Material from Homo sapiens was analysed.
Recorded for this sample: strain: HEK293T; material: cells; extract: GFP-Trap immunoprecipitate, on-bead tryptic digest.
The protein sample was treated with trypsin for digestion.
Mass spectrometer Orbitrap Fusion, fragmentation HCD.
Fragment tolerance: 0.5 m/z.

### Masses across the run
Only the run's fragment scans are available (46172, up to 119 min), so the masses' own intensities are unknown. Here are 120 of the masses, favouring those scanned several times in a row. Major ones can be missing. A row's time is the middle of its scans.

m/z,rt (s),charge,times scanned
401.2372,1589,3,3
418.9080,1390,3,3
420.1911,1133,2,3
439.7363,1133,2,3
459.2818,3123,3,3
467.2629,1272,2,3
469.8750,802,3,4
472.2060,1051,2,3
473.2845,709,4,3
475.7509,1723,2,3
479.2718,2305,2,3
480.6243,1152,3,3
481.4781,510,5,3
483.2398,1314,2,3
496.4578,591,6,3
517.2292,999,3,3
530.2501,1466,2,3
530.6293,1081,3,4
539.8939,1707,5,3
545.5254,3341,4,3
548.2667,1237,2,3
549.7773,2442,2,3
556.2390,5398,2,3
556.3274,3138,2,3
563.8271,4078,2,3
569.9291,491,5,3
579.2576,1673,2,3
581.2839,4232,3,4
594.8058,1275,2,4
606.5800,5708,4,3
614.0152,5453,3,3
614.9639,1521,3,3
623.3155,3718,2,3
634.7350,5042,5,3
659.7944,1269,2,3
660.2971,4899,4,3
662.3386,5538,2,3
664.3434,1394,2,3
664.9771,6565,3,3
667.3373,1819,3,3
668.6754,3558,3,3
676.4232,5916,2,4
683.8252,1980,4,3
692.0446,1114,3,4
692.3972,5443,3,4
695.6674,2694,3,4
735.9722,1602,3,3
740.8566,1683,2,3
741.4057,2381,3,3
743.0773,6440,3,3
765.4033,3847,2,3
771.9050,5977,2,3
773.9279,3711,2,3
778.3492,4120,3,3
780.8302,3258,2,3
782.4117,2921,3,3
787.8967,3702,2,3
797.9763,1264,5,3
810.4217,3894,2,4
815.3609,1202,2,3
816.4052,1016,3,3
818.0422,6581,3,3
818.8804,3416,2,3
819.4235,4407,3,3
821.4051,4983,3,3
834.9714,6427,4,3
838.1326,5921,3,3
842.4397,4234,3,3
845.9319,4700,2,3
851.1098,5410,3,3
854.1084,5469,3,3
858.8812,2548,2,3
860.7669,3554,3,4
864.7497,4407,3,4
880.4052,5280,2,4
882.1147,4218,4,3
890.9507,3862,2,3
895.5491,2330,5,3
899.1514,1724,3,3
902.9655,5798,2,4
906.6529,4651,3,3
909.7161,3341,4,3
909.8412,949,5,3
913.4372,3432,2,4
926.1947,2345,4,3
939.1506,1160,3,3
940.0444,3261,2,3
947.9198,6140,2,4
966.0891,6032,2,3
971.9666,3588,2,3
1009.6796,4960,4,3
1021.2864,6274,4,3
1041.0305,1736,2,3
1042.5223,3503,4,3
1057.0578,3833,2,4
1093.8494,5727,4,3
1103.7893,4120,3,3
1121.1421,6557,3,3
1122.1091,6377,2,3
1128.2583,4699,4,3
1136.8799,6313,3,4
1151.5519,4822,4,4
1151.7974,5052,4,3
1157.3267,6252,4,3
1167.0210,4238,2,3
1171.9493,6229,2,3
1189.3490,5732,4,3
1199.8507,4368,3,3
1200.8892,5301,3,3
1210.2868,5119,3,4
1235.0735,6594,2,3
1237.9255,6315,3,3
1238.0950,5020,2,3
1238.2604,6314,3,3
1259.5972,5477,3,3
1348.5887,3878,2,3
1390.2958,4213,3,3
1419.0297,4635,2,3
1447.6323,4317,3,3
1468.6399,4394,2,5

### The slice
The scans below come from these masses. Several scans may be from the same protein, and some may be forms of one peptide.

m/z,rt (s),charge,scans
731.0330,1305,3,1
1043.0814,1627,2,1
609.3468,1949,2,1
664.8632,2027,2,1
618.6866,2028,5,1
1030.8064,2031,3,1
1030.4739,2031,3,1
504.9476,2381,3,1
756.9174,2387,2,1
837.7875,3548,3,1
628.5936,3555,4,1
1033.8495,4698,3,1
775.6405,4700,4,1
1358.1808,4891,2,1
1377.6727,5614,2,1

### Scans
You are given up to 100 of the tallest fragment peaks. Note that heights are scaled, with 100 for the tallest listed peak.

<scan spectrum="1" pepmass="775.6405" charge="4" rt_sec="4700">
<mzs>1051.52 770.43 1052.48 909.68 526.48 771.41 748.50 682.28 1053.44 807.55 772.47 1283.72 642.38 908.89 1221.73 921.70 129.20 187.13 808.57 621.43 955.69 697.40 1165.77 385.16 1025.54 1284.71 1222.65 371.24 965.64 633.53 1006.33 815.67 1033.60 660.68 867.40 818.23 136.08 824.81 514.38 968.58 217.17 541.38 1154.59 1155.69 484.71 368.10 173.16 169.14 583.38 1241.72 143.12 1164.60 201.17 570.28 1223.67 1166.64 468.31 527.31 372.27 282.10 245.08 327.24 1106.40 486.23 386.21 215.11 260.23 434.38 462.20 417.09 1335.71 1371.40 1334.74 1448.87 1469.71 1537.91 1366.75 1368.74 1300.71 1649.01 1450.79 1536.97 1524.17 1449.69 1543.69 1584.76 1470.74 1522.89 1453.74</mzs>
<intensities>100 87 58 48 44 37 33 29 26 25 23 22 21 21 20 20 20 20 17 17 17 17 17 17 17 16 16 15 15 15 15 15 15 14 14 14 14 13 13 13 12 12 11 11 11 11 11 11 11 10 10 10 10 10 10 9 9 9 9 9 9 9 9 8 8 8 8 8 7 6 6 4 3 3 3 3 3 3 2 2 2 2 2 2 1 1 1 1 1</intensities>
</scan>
Candidates, best first:
- GLDRVTQPTGEEPALSNLGLPFSSFDHSK (98%)
Fragment matches:
mz,ion
129.20,y1-H2O
143.12,a2
217.17,y2-NH3
371.24,y3
434.38,b8²⁺
468.31,y4-H2O
484.71,b9²⁺
486.23,y4
526.48,y9²⁺
541.38,b5
642.38,b6
770.43,b7
771.41,b7 13C
824.81,y15²⁺
867.40,b8
908.89,y17²⁺
968.58,b9
1025.54,b10
1033.60,y9-H2O
1051.52,y9
1052.48,y9 13C
1154.59,b11
1164.60,y10
1165.77,y22²⁺
1221.73,y11
1222.65,y11 13C
1283.72,b12
1284.71,b12 13C
1334.74,y12
1448.87,y13
1449.69,y13 13C
1649.01,y15

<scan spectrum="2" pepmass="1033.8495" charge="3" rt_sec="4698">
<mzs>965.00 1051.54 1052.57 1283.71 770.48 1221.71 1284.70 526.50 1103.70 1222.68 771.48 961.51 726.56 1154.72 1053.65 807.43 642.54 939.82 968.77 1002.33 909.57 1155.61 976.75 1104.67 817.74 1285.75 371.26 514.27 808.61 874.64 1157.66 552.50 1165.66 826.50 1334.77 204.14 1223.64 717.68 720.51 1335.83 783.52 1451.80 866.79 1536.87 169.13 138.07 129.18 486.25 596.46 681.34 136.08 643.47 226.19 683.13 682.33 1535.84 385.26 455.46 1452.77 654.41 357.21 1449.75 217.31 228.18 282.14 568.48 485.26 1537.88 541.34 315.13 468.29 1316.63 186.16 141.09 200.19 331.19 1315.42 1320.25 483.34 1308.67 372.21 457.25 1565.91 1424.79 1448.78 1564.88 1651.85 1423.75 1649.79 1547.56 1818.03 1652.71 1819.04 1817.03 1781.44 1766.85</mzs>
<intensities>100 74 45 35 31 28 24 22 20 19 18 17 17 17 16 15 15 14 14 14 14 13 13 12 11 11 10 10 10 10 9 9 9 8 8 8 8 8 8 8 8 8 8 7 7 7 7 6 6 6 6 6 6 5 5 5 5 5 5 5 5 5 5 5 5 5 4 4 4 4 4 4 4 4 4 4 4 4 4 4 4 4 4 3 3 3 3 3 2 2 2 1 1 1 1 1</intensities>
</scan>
The same neutral mass as scan 1, in a different charge state and at about the same time. Recurring here: scan 1's y3, y4, y9, y9²⁺, y11, y12, y13 and y22²⁺.
Candidates, best first:
- GLDRVTQPTGEEPALSNLGLPFSSFDHSK (99%)
Fragment matches:
mz,ion
129.18,y1-H2O
186.16,y3²⁺
217.31,y2-NH3
371.26,y3
372.21,y3 13C
468.29,y4-H2O
486.25,y4
526.50,y9²⁺
541.34,b5
642.54,b6 or b12²⁺
717.68,b14-H2O²⁺
720.51,y6
726.56,b14²⁺
770.48,b7
771.48,b7 13C
807.43,y7
808.61,y7 13C
817.74,b16-H2O²⁺
826.50,b16²⁺
874.64,b17-H2O²⁺
968.77,b19²⁺
1051.54,y9
1052.57,y9 13C
1154.72,b11
1155.61,b11 13C
1165.66,y22²⁺
1221.71,y11
1222.68,y11 13C
1283.71,b12
1284.70,b12 13C
1334.77,y12
1335.83,y12 13C
1424.79,b27-H2O²⁺
1448.78,y13
1451.80,b14
1452.77,b14 13C
1535.84,y14
1564.88,b15
1565.91,b15 13C
1651.85,b16
1652.71,b16 13C
1817.03,y17

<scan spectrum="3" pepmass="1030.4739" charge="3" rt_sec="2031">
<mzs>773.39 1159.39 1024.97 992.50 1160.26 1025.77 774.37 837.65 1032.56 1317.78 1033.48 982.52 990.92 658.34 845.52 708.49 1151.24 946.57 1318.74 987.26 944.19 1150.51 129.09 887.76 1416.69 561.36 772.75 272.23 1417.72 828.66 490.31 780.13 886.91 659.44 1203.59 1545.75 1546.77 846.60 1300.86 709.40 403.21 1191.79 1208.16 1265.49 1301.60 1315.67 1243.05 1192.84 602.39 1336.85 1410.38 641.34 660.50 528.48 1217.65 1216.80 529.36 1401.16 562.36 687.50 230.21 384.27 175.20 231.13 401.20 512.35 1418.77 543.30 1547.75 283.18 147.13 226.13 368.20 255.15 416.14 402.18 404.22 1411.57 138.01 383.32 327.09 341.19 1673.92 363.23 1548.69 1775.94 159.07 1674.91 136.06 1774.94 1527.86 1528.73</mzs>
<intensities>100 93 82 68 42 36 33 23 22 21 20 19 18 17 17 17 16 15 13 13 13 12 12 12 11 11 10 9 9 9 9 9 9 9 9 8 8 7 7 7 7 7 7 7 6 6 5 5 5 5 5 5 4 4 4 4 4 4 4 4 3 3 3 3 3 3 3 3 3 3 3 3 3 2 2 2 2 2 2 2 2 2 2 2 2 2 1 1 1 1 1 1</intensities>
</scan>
Candidates, best first:
- DERQEDPYGPQTKEVNEQTHFASMPR (99%)
Fragment matches:
mz,ion
136.06,imm Y
175.20,y1
255.15,y2-NH3
272.23,y2
384.27,b3-NH3
401.20,b3
403.21,y3
404.22,y3 13C
490.31,y4
512.35,b4-NH3
543.30,y5-H2O
561.36,y5
562.36,y5 13C
602.39,y10²⁺
641.34,b5-NH3
658.34,b5
659.44,b5 13C
708.49,y6
709.40,y6 13C
773.39,b6 or y13²⁺
828.66,b14-H2O²⁺ or y14-H2O²⁺
837.65,y14²⁺ or b14²⁺
845.52,y7
846.60,y7 13C
886.91,b15²⁺
944.19,b16²⁺
946.57,y8
992.50,y25³⁺
1024.97,prec-H2O³⁺
1159.39,y20²⁺
1191.79,b20²⁺
1203.59,y10
1216.80,y21²⁺
1300.86,b22²⁺
1315.67,b11
1317.78,y11
1318.74,y11 13C
1416.69,b12 or y12
1545.75,y13
1546.77,y13 13C
1774.94,y15
1775.94,y15 13C

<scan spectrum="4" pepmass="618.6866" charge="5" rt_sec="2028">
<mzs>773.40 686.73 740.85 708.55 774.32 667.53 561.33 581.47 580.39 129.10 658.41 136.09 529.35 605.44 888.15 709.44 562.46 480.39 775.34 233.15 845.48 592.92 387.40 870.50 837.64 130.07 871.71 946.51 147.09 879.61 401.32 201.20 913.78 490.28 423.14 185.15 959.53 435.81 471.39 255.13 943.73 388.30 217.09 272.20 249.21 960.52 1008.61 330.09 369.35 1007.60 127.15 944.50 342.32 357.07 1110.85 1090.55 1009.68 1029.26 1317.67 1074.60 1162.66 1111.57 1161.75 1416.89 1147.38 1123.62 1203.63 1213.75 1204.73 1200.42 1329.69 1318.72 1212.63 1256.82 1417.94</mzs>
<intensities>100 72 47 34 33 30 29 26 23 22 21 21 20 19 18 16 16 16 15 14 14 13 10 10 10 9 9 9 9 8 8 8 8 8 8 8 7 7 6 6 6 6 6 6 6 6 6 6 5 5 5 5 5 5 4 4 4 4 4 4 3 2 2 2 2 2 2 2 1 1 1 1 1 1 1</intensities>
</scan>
The same neutral mass as scan 3, in a different charge state and at about the same time. Shared peaks include scan 3's y2, y4, y5, y6, y7, y8, y10 and y11.
Candidates, best first:
- DERQEDPYGPQTKEVNEQTHFASMPR (99%)
Fragment matches:
mz,ion
136.09,imm Y
201.20,b3²⁺
217.09,a2
272.20,y2
387.40,b6²⁺
401.32,b3
435.81,b7²⁺
490.28,y4
529.35,b4
561.33,y5
658.41,b5
667.53,y17³⁺
686.73,y18³⁺
708.55,y6
709.44,y6 13C
740.85,y19³⁺
773.40,b6 or y13²⁺
837.64,y14²⁺ or b14²⁺
845.48,y7
870.50,b7
888.15,y15²⁺
946.51,y8
1008.61,b17²⁺
1029.26,y18²⁺
1074.60,y9
1090.55,b9
1110.85,y19²⁺
1203.63,y10
1204.73,y10 13C
1317.67,y11
1318.72,y11 13C

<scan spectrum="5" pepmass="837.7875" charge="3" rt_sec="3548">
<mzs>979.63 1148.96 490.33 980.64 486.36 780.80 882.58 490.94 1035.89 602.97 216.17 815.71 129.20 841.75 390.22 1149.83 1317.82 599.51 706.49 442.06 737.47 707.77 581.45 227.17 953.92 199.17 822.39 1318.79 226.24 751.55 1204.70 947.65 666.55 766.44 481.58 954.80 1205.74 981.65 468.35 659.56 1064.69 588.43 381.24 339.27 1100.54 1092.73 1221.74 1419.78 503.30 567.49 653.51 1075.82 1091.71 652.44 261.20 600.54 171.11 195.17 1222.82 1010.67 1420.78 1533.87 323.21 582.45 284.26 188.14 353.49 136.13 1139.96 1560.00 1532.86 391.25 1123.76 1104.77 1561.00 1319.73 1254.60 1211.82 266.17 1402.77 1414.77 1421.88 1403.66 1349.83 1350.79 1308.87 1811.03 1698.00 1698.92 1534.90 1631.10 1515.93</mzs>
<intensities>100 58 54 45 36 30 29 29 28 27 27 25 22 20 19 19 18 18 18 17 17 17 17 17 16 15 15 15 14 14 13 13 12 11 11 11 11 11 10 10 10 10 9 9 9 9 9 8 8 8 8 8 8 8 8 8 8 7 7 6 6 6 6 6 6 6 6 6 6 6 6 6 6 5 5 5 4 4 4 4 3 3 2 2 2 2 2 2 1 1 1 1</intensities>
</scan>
Candidates, best first:
- TNPEYIYAPLKEIPPADIPKNK (99%)
Fragment matches:
mz,ion
129.20,y1-H2O
136.13,imm Y
188.14,a2
195.17,y3²⁺
199.17,b2-NH3
216.17,b2
261.20,y2
468.35,y4-H2O
486.36,y4
490.33,y9²⁺
581.45,y5-H2O
599.51,y5
600.54,y5 13C
666.55,y12-H2O²⁺
780.80,y14²⁺
815.71,b14²⁺
882.58,y8
953.92,y17²⁺
979.63,y9
980.64,y9 13C
1035.89,y18²⁺
1092.73,y10
1100.54,y19²⁺
1148.96,y20²⁺
1204.70,y11-NH3
1221.74,y11
1222.82,y11 13C
1349.83,y12
1350.79,y12 13C
1402.77,b12-NH3
1403.66,b12-NH3 13C
1419.78,b12
1420.78,b12 13C
1532.86,b13
1533.87,b13 13C
1560.00,y14
1561.00,y14 13C
1631.10,y15

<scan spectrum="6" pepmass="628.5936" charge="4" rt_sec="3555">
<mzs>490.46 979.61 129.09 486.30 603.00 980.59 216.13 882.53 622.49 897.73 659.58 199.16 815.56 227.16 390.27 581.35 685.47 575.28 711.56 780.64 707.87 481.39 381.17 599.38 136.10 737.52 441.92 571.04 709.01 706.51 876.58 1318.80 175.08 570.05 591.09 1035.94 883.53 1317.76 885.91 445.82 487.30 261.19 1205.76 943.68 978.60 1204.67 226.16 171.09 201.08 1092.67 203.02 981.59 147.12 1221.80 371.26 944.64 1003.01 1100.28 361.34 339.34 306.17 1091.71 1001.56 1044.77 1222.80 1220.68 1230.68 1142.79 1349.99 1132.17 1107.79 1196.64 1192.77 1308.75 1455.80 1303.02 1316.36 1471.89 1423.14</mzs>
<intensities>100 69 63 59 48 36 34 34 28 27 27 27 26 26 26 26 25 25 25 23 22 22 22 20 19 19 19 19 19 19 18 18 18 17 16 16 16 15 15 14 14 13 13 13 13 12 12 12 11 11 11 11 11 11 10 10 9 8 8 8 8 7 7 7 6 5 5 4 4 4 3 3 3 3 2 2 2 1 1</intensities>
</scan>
Same neutral mass as scan 5, in a different charge state and at about the same time. Shared peaks include that scan's y9, y9²⁺, y10, y11, y12, y14²⁺, y18²⁺ and y19²⁺.
Candidates, best first:
- TNPEYIYAPLKEIPPADIPKNK (99%)
Fragment matches:
mz,ion
129.09,y1-H2O
136.10,imm Y
147.12,y1
199.16,b2-NH3
216.13,b2
261.19,y2
371.26,y3-H2O
441.92,y8²⁺
486.30,y4
487.30,y4 13C
490.46,y9²⁺
581.35,y5-H2O
599.38,y5
780.64,y14²⁺
815.56,b14²⁺
882.53,y8
883.53,y8 13C
897.73,y16²⁺
979.61,y9
980.59,y9 13C
1035.94,y18²⁺
1092.67,y10
1100.28,y19²⁺
1196.64,y21-H2O²⁺
1204.67,y11-NH3
1205.76,y21²⁺
1221.80,y11
1222.80,y11 13C
1349.99,y12

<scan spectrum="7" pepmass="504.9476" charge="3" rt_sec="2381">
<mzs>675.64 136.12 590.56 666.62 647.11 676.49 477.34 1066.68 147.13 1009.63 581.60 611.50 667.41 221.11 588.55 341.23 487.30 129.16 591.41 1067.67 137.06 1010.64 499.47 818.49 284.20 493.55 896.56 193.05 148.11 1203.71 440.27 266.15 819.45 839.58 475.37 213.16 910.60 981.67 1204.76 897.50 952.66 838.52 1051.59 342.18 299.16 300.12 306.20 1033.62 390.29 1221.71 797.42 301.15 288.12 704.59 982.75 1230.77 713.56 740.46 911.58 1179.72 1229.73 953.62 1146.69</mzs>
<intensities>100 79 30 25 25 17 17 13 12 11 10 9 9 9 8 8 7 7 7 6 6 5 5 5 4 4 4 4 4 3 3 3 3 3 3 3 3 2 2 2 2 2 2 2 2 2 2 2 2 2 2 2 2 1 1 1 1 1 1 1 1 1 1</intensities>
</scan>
Candidates, best first:
- YGINNIRELVGHK (99%)
Fragment matches:
mz,ion
129.16,y1-H2O
136.12,imm Y
147.13,y1
193.05,a2
221.11,b2
266.15,y2-H2O
284.20,y2
341.23,y3
440.27,y4
581.60,y10-H2O²⁺
590.56,y10²⁺
647.11,y11²⁺
666.62,y12-H2O²⁺
675.64,y12²⁺
838.52,y7
1179.72,y10
1229.73,b11

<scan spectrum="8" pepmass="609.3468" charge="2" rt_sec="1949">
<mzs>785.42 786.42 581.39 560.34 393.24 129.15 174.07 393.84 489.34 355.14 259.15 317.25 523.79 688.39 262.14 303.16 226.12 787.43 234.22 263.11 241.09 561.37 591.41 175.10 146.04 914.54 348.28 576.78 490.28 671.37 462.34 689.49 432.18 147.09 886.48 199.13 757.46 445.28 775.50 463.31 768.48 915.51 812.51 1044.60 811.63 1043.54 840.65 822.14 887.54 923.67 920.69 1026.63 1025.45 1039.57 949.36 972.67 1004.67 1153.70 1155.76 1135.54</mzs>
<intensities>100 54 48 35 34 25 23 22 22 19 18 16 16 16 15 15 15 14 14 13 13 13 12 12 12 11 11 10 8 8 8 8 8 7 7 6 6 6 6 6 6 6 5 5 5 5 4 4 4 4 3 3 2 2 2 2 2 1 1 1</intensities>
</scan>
Candidates, best first:
- SSKEKLDVGVR (95%)
Fragment matches:
mz,ion
175.10,b2 or y1
303.16,b3
393.84,y7²⁺
432.18,b4
560.34,b5
561.37,b5 13C
768.48,y7-H2O

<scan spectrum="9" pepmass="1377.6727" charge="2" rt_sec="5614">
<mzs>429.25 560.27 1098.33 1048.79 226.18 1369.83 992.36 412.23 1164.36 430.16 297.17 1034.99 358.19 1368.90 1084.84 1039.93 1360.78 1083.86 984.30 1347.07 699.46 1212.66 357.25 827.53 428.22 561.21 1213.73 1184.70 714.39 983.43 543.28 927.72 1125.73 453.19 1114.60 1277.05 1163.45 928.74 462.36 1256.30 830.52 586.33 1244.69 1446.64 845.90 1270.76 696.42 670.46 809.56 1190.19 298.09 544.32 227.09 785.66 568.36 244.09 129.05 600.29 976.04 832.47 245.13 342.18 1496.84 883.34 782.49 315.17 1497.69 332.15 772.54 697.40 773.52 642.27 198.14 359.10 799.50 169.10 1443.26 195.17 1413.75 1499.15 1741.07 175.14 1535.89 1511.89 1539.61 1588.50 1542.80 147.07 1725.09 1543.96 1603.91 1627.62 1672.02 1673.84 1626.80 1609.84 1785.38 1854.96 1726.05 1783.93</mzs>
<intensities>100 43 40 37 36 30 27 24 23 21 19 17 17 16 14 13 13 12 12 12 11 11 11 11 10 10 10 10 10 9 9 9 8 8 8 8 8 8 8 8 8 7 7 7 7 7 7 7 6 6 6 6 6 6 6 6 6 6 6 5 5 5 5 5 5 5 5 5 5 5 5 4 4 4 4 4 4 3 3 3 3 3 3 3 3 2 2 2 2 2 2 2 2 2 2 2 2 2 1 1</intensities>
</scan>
Candidates, best first:
- EDLLDQLKQEGQVGHYELVMPQAN (99%)
Fragment matches:
mz,ion
245.13,b2
315.17,y3-NH3
332.15,y3
358.19,b3
359.10,b3 13C
412.23,y4-NH3
429.25,y4
430.16,y4 13C
453.19,b4-H2O
543.28,y5-NH3
560.27,y5
561.21,y5 13C
568.36,b5-H2O
586.33,b5
642.27,y6-NH3
696.42,b6-H2O
699.46,b12²⁺
714.39,b6
772.54,y7
799.50,a7
809.56,b7-H2O
827.53,b7
1048.79,b18²⁺
1098.33,b19²⁺
1184.70,a10
1212.66,b10
1213.73,b10 13C
1368.90,prec-H2O²⁺
1496.84,b13
1497.69,b13 13C
1535.89,b14-H2O
1542.80,y14
1543.96,y14 13C
1673.84,b15-NH3

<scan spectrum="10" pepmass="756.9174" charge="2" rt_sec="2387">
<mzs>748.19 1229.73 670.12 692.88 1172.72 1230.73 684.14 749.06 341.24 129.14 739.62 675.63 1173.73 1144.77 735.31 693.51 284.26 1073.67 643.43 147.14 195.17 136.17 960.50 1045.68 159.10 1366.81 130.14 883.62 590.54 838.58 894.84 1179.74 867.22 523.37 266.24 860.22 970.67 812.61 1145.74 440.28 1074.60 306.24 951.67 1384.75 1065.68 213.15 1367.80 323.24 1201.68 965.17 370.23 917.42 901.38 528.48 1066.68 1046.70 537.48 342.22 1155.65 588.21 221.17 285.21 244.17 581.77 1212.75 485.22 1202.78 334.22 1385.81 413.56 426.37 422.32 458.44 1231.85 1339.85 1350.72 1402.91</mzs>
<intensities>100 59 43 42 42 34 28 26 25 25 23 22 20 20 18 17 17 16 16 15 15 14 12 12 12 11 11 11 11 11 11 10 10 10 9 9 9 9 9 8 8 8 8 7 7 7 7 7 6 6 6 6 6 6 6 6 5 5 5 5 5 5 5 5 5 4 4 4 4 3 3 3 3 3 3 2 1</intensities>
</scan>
Same neutral mass as scan 7, at another charge and at about the same time. The peaks in common include scan 7's y1, y2, y3, y4, y7, y10, y10²⁺ and y12²⁺.
Candidates, best first:
- YGINNIRELVGHK (99%)
Fragment matches:
mz,ion
129.14,y1-H2O
147.14,y1
221.17,b2
266.24,y2-H2O
284.26,y2
306.24,a3
323.24,y3-H2O
334.22,b3
341.24,y3
422.32,y4-H2O
440.28,y4
590.54,y10²⁺
675.63,y12²⁺
684.14,b12²⁺
748.19,prec-H2O²⁺
838.58,y7
951.67,y8
960.50,b8
1045.68,a9
1065.68,y9
1066.68,y9 13C
1073.67,b9
1074.60,b9 13C
1155.65,b10-NH3
1172.72,b10
1173.73,b10 13C
1179.74,y10
1201.68,a11
1212.75,b11-NH3
1229.73,b11
1230.73,b11 13C
1366.81,b12
1367.80,b12 13C

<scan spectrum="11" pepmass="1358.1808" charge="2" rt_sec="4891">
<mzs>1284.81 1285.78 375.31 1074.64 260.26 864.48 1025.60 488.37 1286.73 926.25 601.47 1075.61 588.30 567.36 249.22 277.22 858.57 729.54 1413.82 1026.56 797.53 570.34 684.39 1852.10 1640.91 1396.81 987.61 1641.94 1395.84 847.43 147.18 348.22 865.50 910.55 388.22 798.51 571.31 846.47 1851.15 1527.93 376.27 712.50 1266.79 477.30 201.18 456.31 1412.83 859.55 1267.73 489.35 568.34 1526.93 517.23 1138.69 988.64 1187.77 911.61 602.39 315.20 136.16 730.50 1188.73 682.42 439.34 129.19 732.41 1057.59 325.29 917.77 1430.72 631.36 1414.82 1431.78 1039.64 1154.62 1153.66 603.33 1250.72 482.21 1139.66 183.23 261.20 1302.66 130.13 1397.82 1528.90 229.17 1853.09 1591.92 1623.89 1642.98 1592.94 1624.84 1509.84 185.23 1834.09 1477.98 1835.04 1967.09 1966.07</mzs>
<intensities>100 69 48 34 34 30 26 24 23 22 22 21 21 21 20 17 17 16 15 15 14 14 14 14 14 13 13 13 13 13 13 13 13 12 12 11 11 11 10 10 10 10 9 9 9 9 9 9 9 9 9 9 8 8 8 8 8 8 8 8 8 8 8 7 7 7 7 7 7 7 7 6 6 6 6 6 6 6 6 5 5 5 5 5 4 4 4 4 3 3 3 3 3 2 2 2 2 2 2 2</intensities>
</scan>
Candidates, best first:
- MDEVYKVILPNFLANGGDGFQM[Oxidation]IK (70%)
- MDEVYKVIPLNFLANGGDGFQM[Oxidation]IK (15%)
- other (15%)
The peaks leave doubt about the order of one residue pair.
Fragment matches, taking the likeliest candidate:
mz,ion
129.19,y1-H2O
136.16,imm Y
147.18,y1
229.17,b2-H2O
260.26,y2
348.22,a3
517.23,y4-H2O
682.42,y5
847.43,b7-H2O
926.25,y17²⁺
1039.64,y19²⁺
1074.64,b9-NH3
1075.61,b9-NH3 13C
1153.66,y11
1266.79,y12
1267.73,y12 13C
1284.81,b11-H2O
1285.78,b11-H2O 13C
1302.66,b11
1413.82,y13
1414.82,y13 13C
1509.84,y14-H2O
1527.93,y14
1528.90,y14 13C
1851.15,y17
1852.10,y17 13C

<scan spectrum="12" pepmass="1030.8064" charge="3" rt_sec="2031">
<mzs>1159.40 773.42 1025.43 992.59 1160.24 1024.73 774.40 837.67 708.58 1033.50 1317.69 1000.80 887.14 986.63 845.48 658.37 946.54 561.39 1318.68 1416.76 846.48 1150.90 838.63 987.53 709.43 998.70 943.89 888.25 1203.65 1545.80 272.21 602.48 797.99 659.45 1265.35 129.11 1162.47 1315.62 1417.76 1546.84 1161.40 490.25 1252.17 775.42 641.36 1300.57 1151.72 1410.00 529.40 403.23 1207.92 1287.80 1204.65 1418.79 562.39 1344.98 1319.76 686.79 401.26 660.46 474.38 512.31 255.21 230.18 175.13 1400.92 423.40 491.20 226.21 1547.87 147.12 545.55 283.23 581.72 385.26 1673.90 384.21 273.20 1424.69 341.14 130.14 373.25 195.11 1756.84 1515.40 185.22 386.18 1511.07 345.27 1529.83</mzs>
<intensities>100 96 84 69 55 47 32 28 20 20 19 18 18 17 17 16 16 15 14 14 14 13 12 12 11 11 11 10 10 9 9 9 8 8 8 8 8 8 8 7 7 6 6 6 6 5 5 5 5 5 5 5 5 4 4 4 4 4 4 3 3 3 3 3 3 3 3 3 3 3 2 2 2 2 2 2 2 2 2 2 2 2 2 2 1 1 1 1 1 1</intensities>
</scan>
Candidates, best first:
- DERQEDPYGPQTKEVNEQTHFASMPR as its M+1 isotope (90%)
Fragment matches:
mz,ion
175.13,y1
255.21,y2-NH3
272.21,y2
373.25,a3
385.26,y3-H2O
401.26,b3
403.23,y3
423.40,y7²⁺
490.25,y4
491.20,y4 13C
512.31,b4-NH3
529.40,b4
561.39,y5
562.39,y5 13C
602.48,y10²⁺
641.36,b5-NH3
658.37,b5
659.45,b5 13C
708.58,y6
709.43,y6 13C
773.42,b6 or y13²⁺
837.67,y14²⁺ or b14²⁺
845.48,y7
887.14,b15²⁺
946.54,y8
992.59,y25³⁺
1000.80,y17²⁺
1024.73,prec-H2O³⁺
1033.50,b8
1159.40,y20²⁺
1203.65,y10
1204.65,y10 13C
1265.35,b21²⁺
1315.62,b11
1317.69,y11
1318.68,y11 13C
1410.00,b24²⁺
1416.76,y12
1417.76,y12 13C
1545.80,y13
1546.84,y13 13C

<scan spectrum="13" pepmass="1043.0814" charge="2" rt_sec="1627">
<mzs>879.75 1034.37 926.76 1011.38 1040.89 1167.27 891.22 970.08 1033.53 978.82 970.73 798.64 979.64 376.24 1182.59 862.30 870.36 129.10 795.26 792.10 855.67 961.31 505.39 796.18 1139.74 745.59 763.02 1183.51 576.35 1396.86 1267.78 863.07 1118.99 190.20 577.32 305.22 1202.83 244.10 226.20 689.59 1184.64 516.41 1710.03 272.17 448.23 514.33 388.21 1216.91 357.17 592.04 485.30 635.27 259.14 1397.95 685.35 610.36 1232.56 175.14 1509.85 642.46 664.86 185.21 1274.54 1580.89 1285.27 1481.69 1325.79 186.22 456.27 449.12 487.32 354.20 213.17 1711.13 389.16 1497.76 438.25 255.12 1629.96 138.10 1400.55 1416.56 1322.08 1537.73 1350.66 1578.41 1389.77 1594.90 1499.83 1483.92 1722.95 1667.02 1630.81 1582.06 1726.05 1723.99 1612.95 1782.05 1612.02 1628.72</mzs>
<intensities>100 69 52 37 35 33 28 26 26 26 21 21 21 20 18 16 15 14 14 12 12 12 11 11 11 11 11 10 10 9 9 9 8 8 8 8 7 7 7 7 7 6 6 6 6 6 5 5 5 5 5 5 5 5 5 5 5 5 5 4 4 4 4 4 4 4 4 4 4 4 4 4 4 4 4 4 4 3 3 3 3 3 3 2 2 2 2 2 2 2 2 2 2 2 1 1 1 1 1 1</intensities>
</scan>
Candidates, best first:
- VLDKPSRLTEKELAEAASK (99%)
Fragment matches:
mz,ion
129.10,y1-H2O
185.21,a2
213.17,b2
305.22,y3
376.24,y4
438.25,b4-H2O
456.27,b4
487.32,y5-H2O
505.39,y5
576.35,y6
689.59,y7
855.67,b15²⁺
879.75,y16²⁺
891.22,b16²⁺
926.76,b17²⁺
970.08,b18²⁺
1034.37,prec-H2O²⁺
1139.74,b10
1267.78,b11
1396.86,b12
1397.95,b12 13C
1509.85,b13
1580.89,b14
1582.06,b14 13C
1629.96,y15
1630.81,y15 13C
1710.03,b15
1711.13,b15 13C

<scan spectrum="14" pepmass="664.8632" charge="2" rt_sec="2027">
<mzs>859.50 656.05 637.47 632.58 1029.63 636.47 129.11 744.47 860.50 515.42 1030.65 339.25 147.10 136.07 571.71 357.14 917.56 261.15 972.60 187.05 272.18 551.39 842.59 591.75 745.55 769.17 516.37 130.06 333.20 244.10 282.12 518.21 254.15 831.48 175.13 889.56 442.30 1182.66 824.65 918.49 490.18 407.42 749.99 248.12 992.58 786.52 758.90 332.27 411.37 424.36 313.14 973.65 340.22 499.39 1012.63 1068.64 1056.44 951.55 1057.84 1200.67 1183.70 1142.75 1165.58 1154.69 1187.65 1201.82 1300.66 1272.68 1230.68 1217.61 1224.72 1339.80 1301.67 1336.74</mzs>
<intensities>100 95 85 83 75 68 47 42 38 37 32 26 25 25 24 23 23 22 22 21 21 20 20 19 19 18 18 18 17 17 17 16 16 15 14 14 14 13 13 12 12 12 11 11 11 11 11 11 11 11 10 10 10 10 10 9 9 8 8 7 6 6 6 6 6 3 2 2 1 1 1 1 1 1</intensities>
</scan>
Candidates, best first:
- EGLGLDVERVNK (99%)
Fragment matches:
mz,ion
129.11,y1-H2O
147.10,y1
187.05,b2
244.10,y2-NH3
261.15,y2
272.18,a3
282.12,b3-H2O
339.25,b4-H2O
357.14,b4
442.30,a5
499.39,y4-NH3
515.42,y9²⁺
516.37,y4
656.05,prec-H2O²⁺
744.47,y6
745.55,y6 13C
859.50,y7
860.50,y7 13C
951.55,b9-H2O
972.60,y8
973.65,y8 13C
1029.63,y9
1030.65,y9 13C
1068.64,b10
1142.75,y10
1154.69,a11
1165.58,b11-NH3
1182.66,b11
1183.70,b11 13C

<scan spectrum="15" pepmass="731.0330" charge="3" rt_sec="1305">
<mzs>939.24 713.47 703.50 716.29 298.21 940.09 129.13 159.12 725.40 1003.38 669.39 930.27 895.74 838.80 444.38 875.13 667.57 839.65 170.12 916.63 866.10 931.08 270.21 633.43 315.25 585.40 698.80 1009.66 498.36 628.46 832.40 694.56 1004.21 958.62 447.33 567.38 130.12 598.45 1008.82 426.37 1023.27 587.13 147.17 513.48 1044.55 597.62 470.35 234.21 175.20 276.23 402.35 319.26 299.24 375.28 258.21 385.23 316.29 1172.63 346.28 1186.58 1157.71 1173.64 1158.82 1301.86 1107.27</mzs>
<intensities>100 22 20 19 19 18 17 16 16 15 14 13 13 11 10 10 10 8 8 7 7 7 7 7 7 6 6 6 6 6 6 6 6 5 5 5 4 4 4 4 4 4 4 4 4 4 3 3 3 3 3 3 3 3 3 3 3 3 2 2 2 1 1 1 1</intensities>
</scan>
Candidates, best first:
- VMERLIEFAYTASISM[Oxidation]GEK (50%)
- other (50%)
Fragment matches:
mz,ion
129.13,y1-H2O
147.17,y1
258.21,y2-H2O
276.23,y2
470.35,y9²⁺
567.38,y5
716.29,y13-H2O²⁺
838.80,y15²⁺
916.63,y16²⁺
930.27,b16²⁺
939.24,y9
940.09,y9 13C
958.62,b17²⁺
1023.27,b18²⁺

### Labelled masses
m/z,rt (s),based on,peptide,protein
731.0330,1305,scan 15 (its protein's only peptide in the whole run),VMERLIEFAYTASISM[Oxidation]GEK (uncertain),"KEAP1, if the peptide is right (rests on one peptide)"
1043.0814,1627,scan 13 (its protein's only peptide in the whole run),VLDKPSRLTEKELAEAASK,PPHLN1 (rests on one peptide)
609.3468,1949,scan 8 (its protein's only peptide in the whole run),SSKEKLDVGVR,RYR2 (rests on one peptide)
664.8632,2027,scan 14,EGLGLDVERVNK,NKRF
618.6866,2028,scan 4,DERQEDPYGPQTKEVNEQTHFASMPR,NKRF
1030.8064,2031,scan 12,DERQEDPYGPQTKEVNEQTHFASMPR as its M+1 isotope,NKRF
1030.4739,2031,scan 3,DERQEDPYGPQTKEVNEQTHFASMPR,NKRF
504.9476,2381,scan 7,YGINNIRELVGHK,FARSA
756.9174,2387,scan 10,YGINNIRELVGHK,FARSA
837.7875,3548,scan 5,TNPEYIYAPLKEIPPADIPKNK,NKRF
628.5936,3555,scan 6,TNPEYIYAPLKEIPPADIPKNK,NKRF
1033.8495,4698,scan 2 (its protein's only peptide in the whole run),GLDRVTQPTGEEPALSNLGLPFSSFDHSK,PCGF1 (rests on one peptide)
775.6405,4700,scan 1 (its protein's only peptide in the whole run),GLDRVTQPTGEEPALSNLGLPFSSFDHSK,PCGF1 (rests on one peptide)
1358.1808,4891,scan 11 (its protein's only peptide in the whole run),MDEVYKVILPNFLANGGDGFQM[Oxidation]IK (uncertain),"NT5E, if the peptide is right (rests on one peptide)"
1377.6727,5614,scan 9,EDLLDQLKQEGQVGHYELVMPQAN,NKRF

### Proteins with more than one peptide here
- Scans 3, 4, 5, 6, 9, 12 and 14: 4 peptides of NF-kappa-B-repressing factor (NKRF, O15226). These scans cover residues 69-94, 212-233, 589-600 and 667-690 of its 690 residues.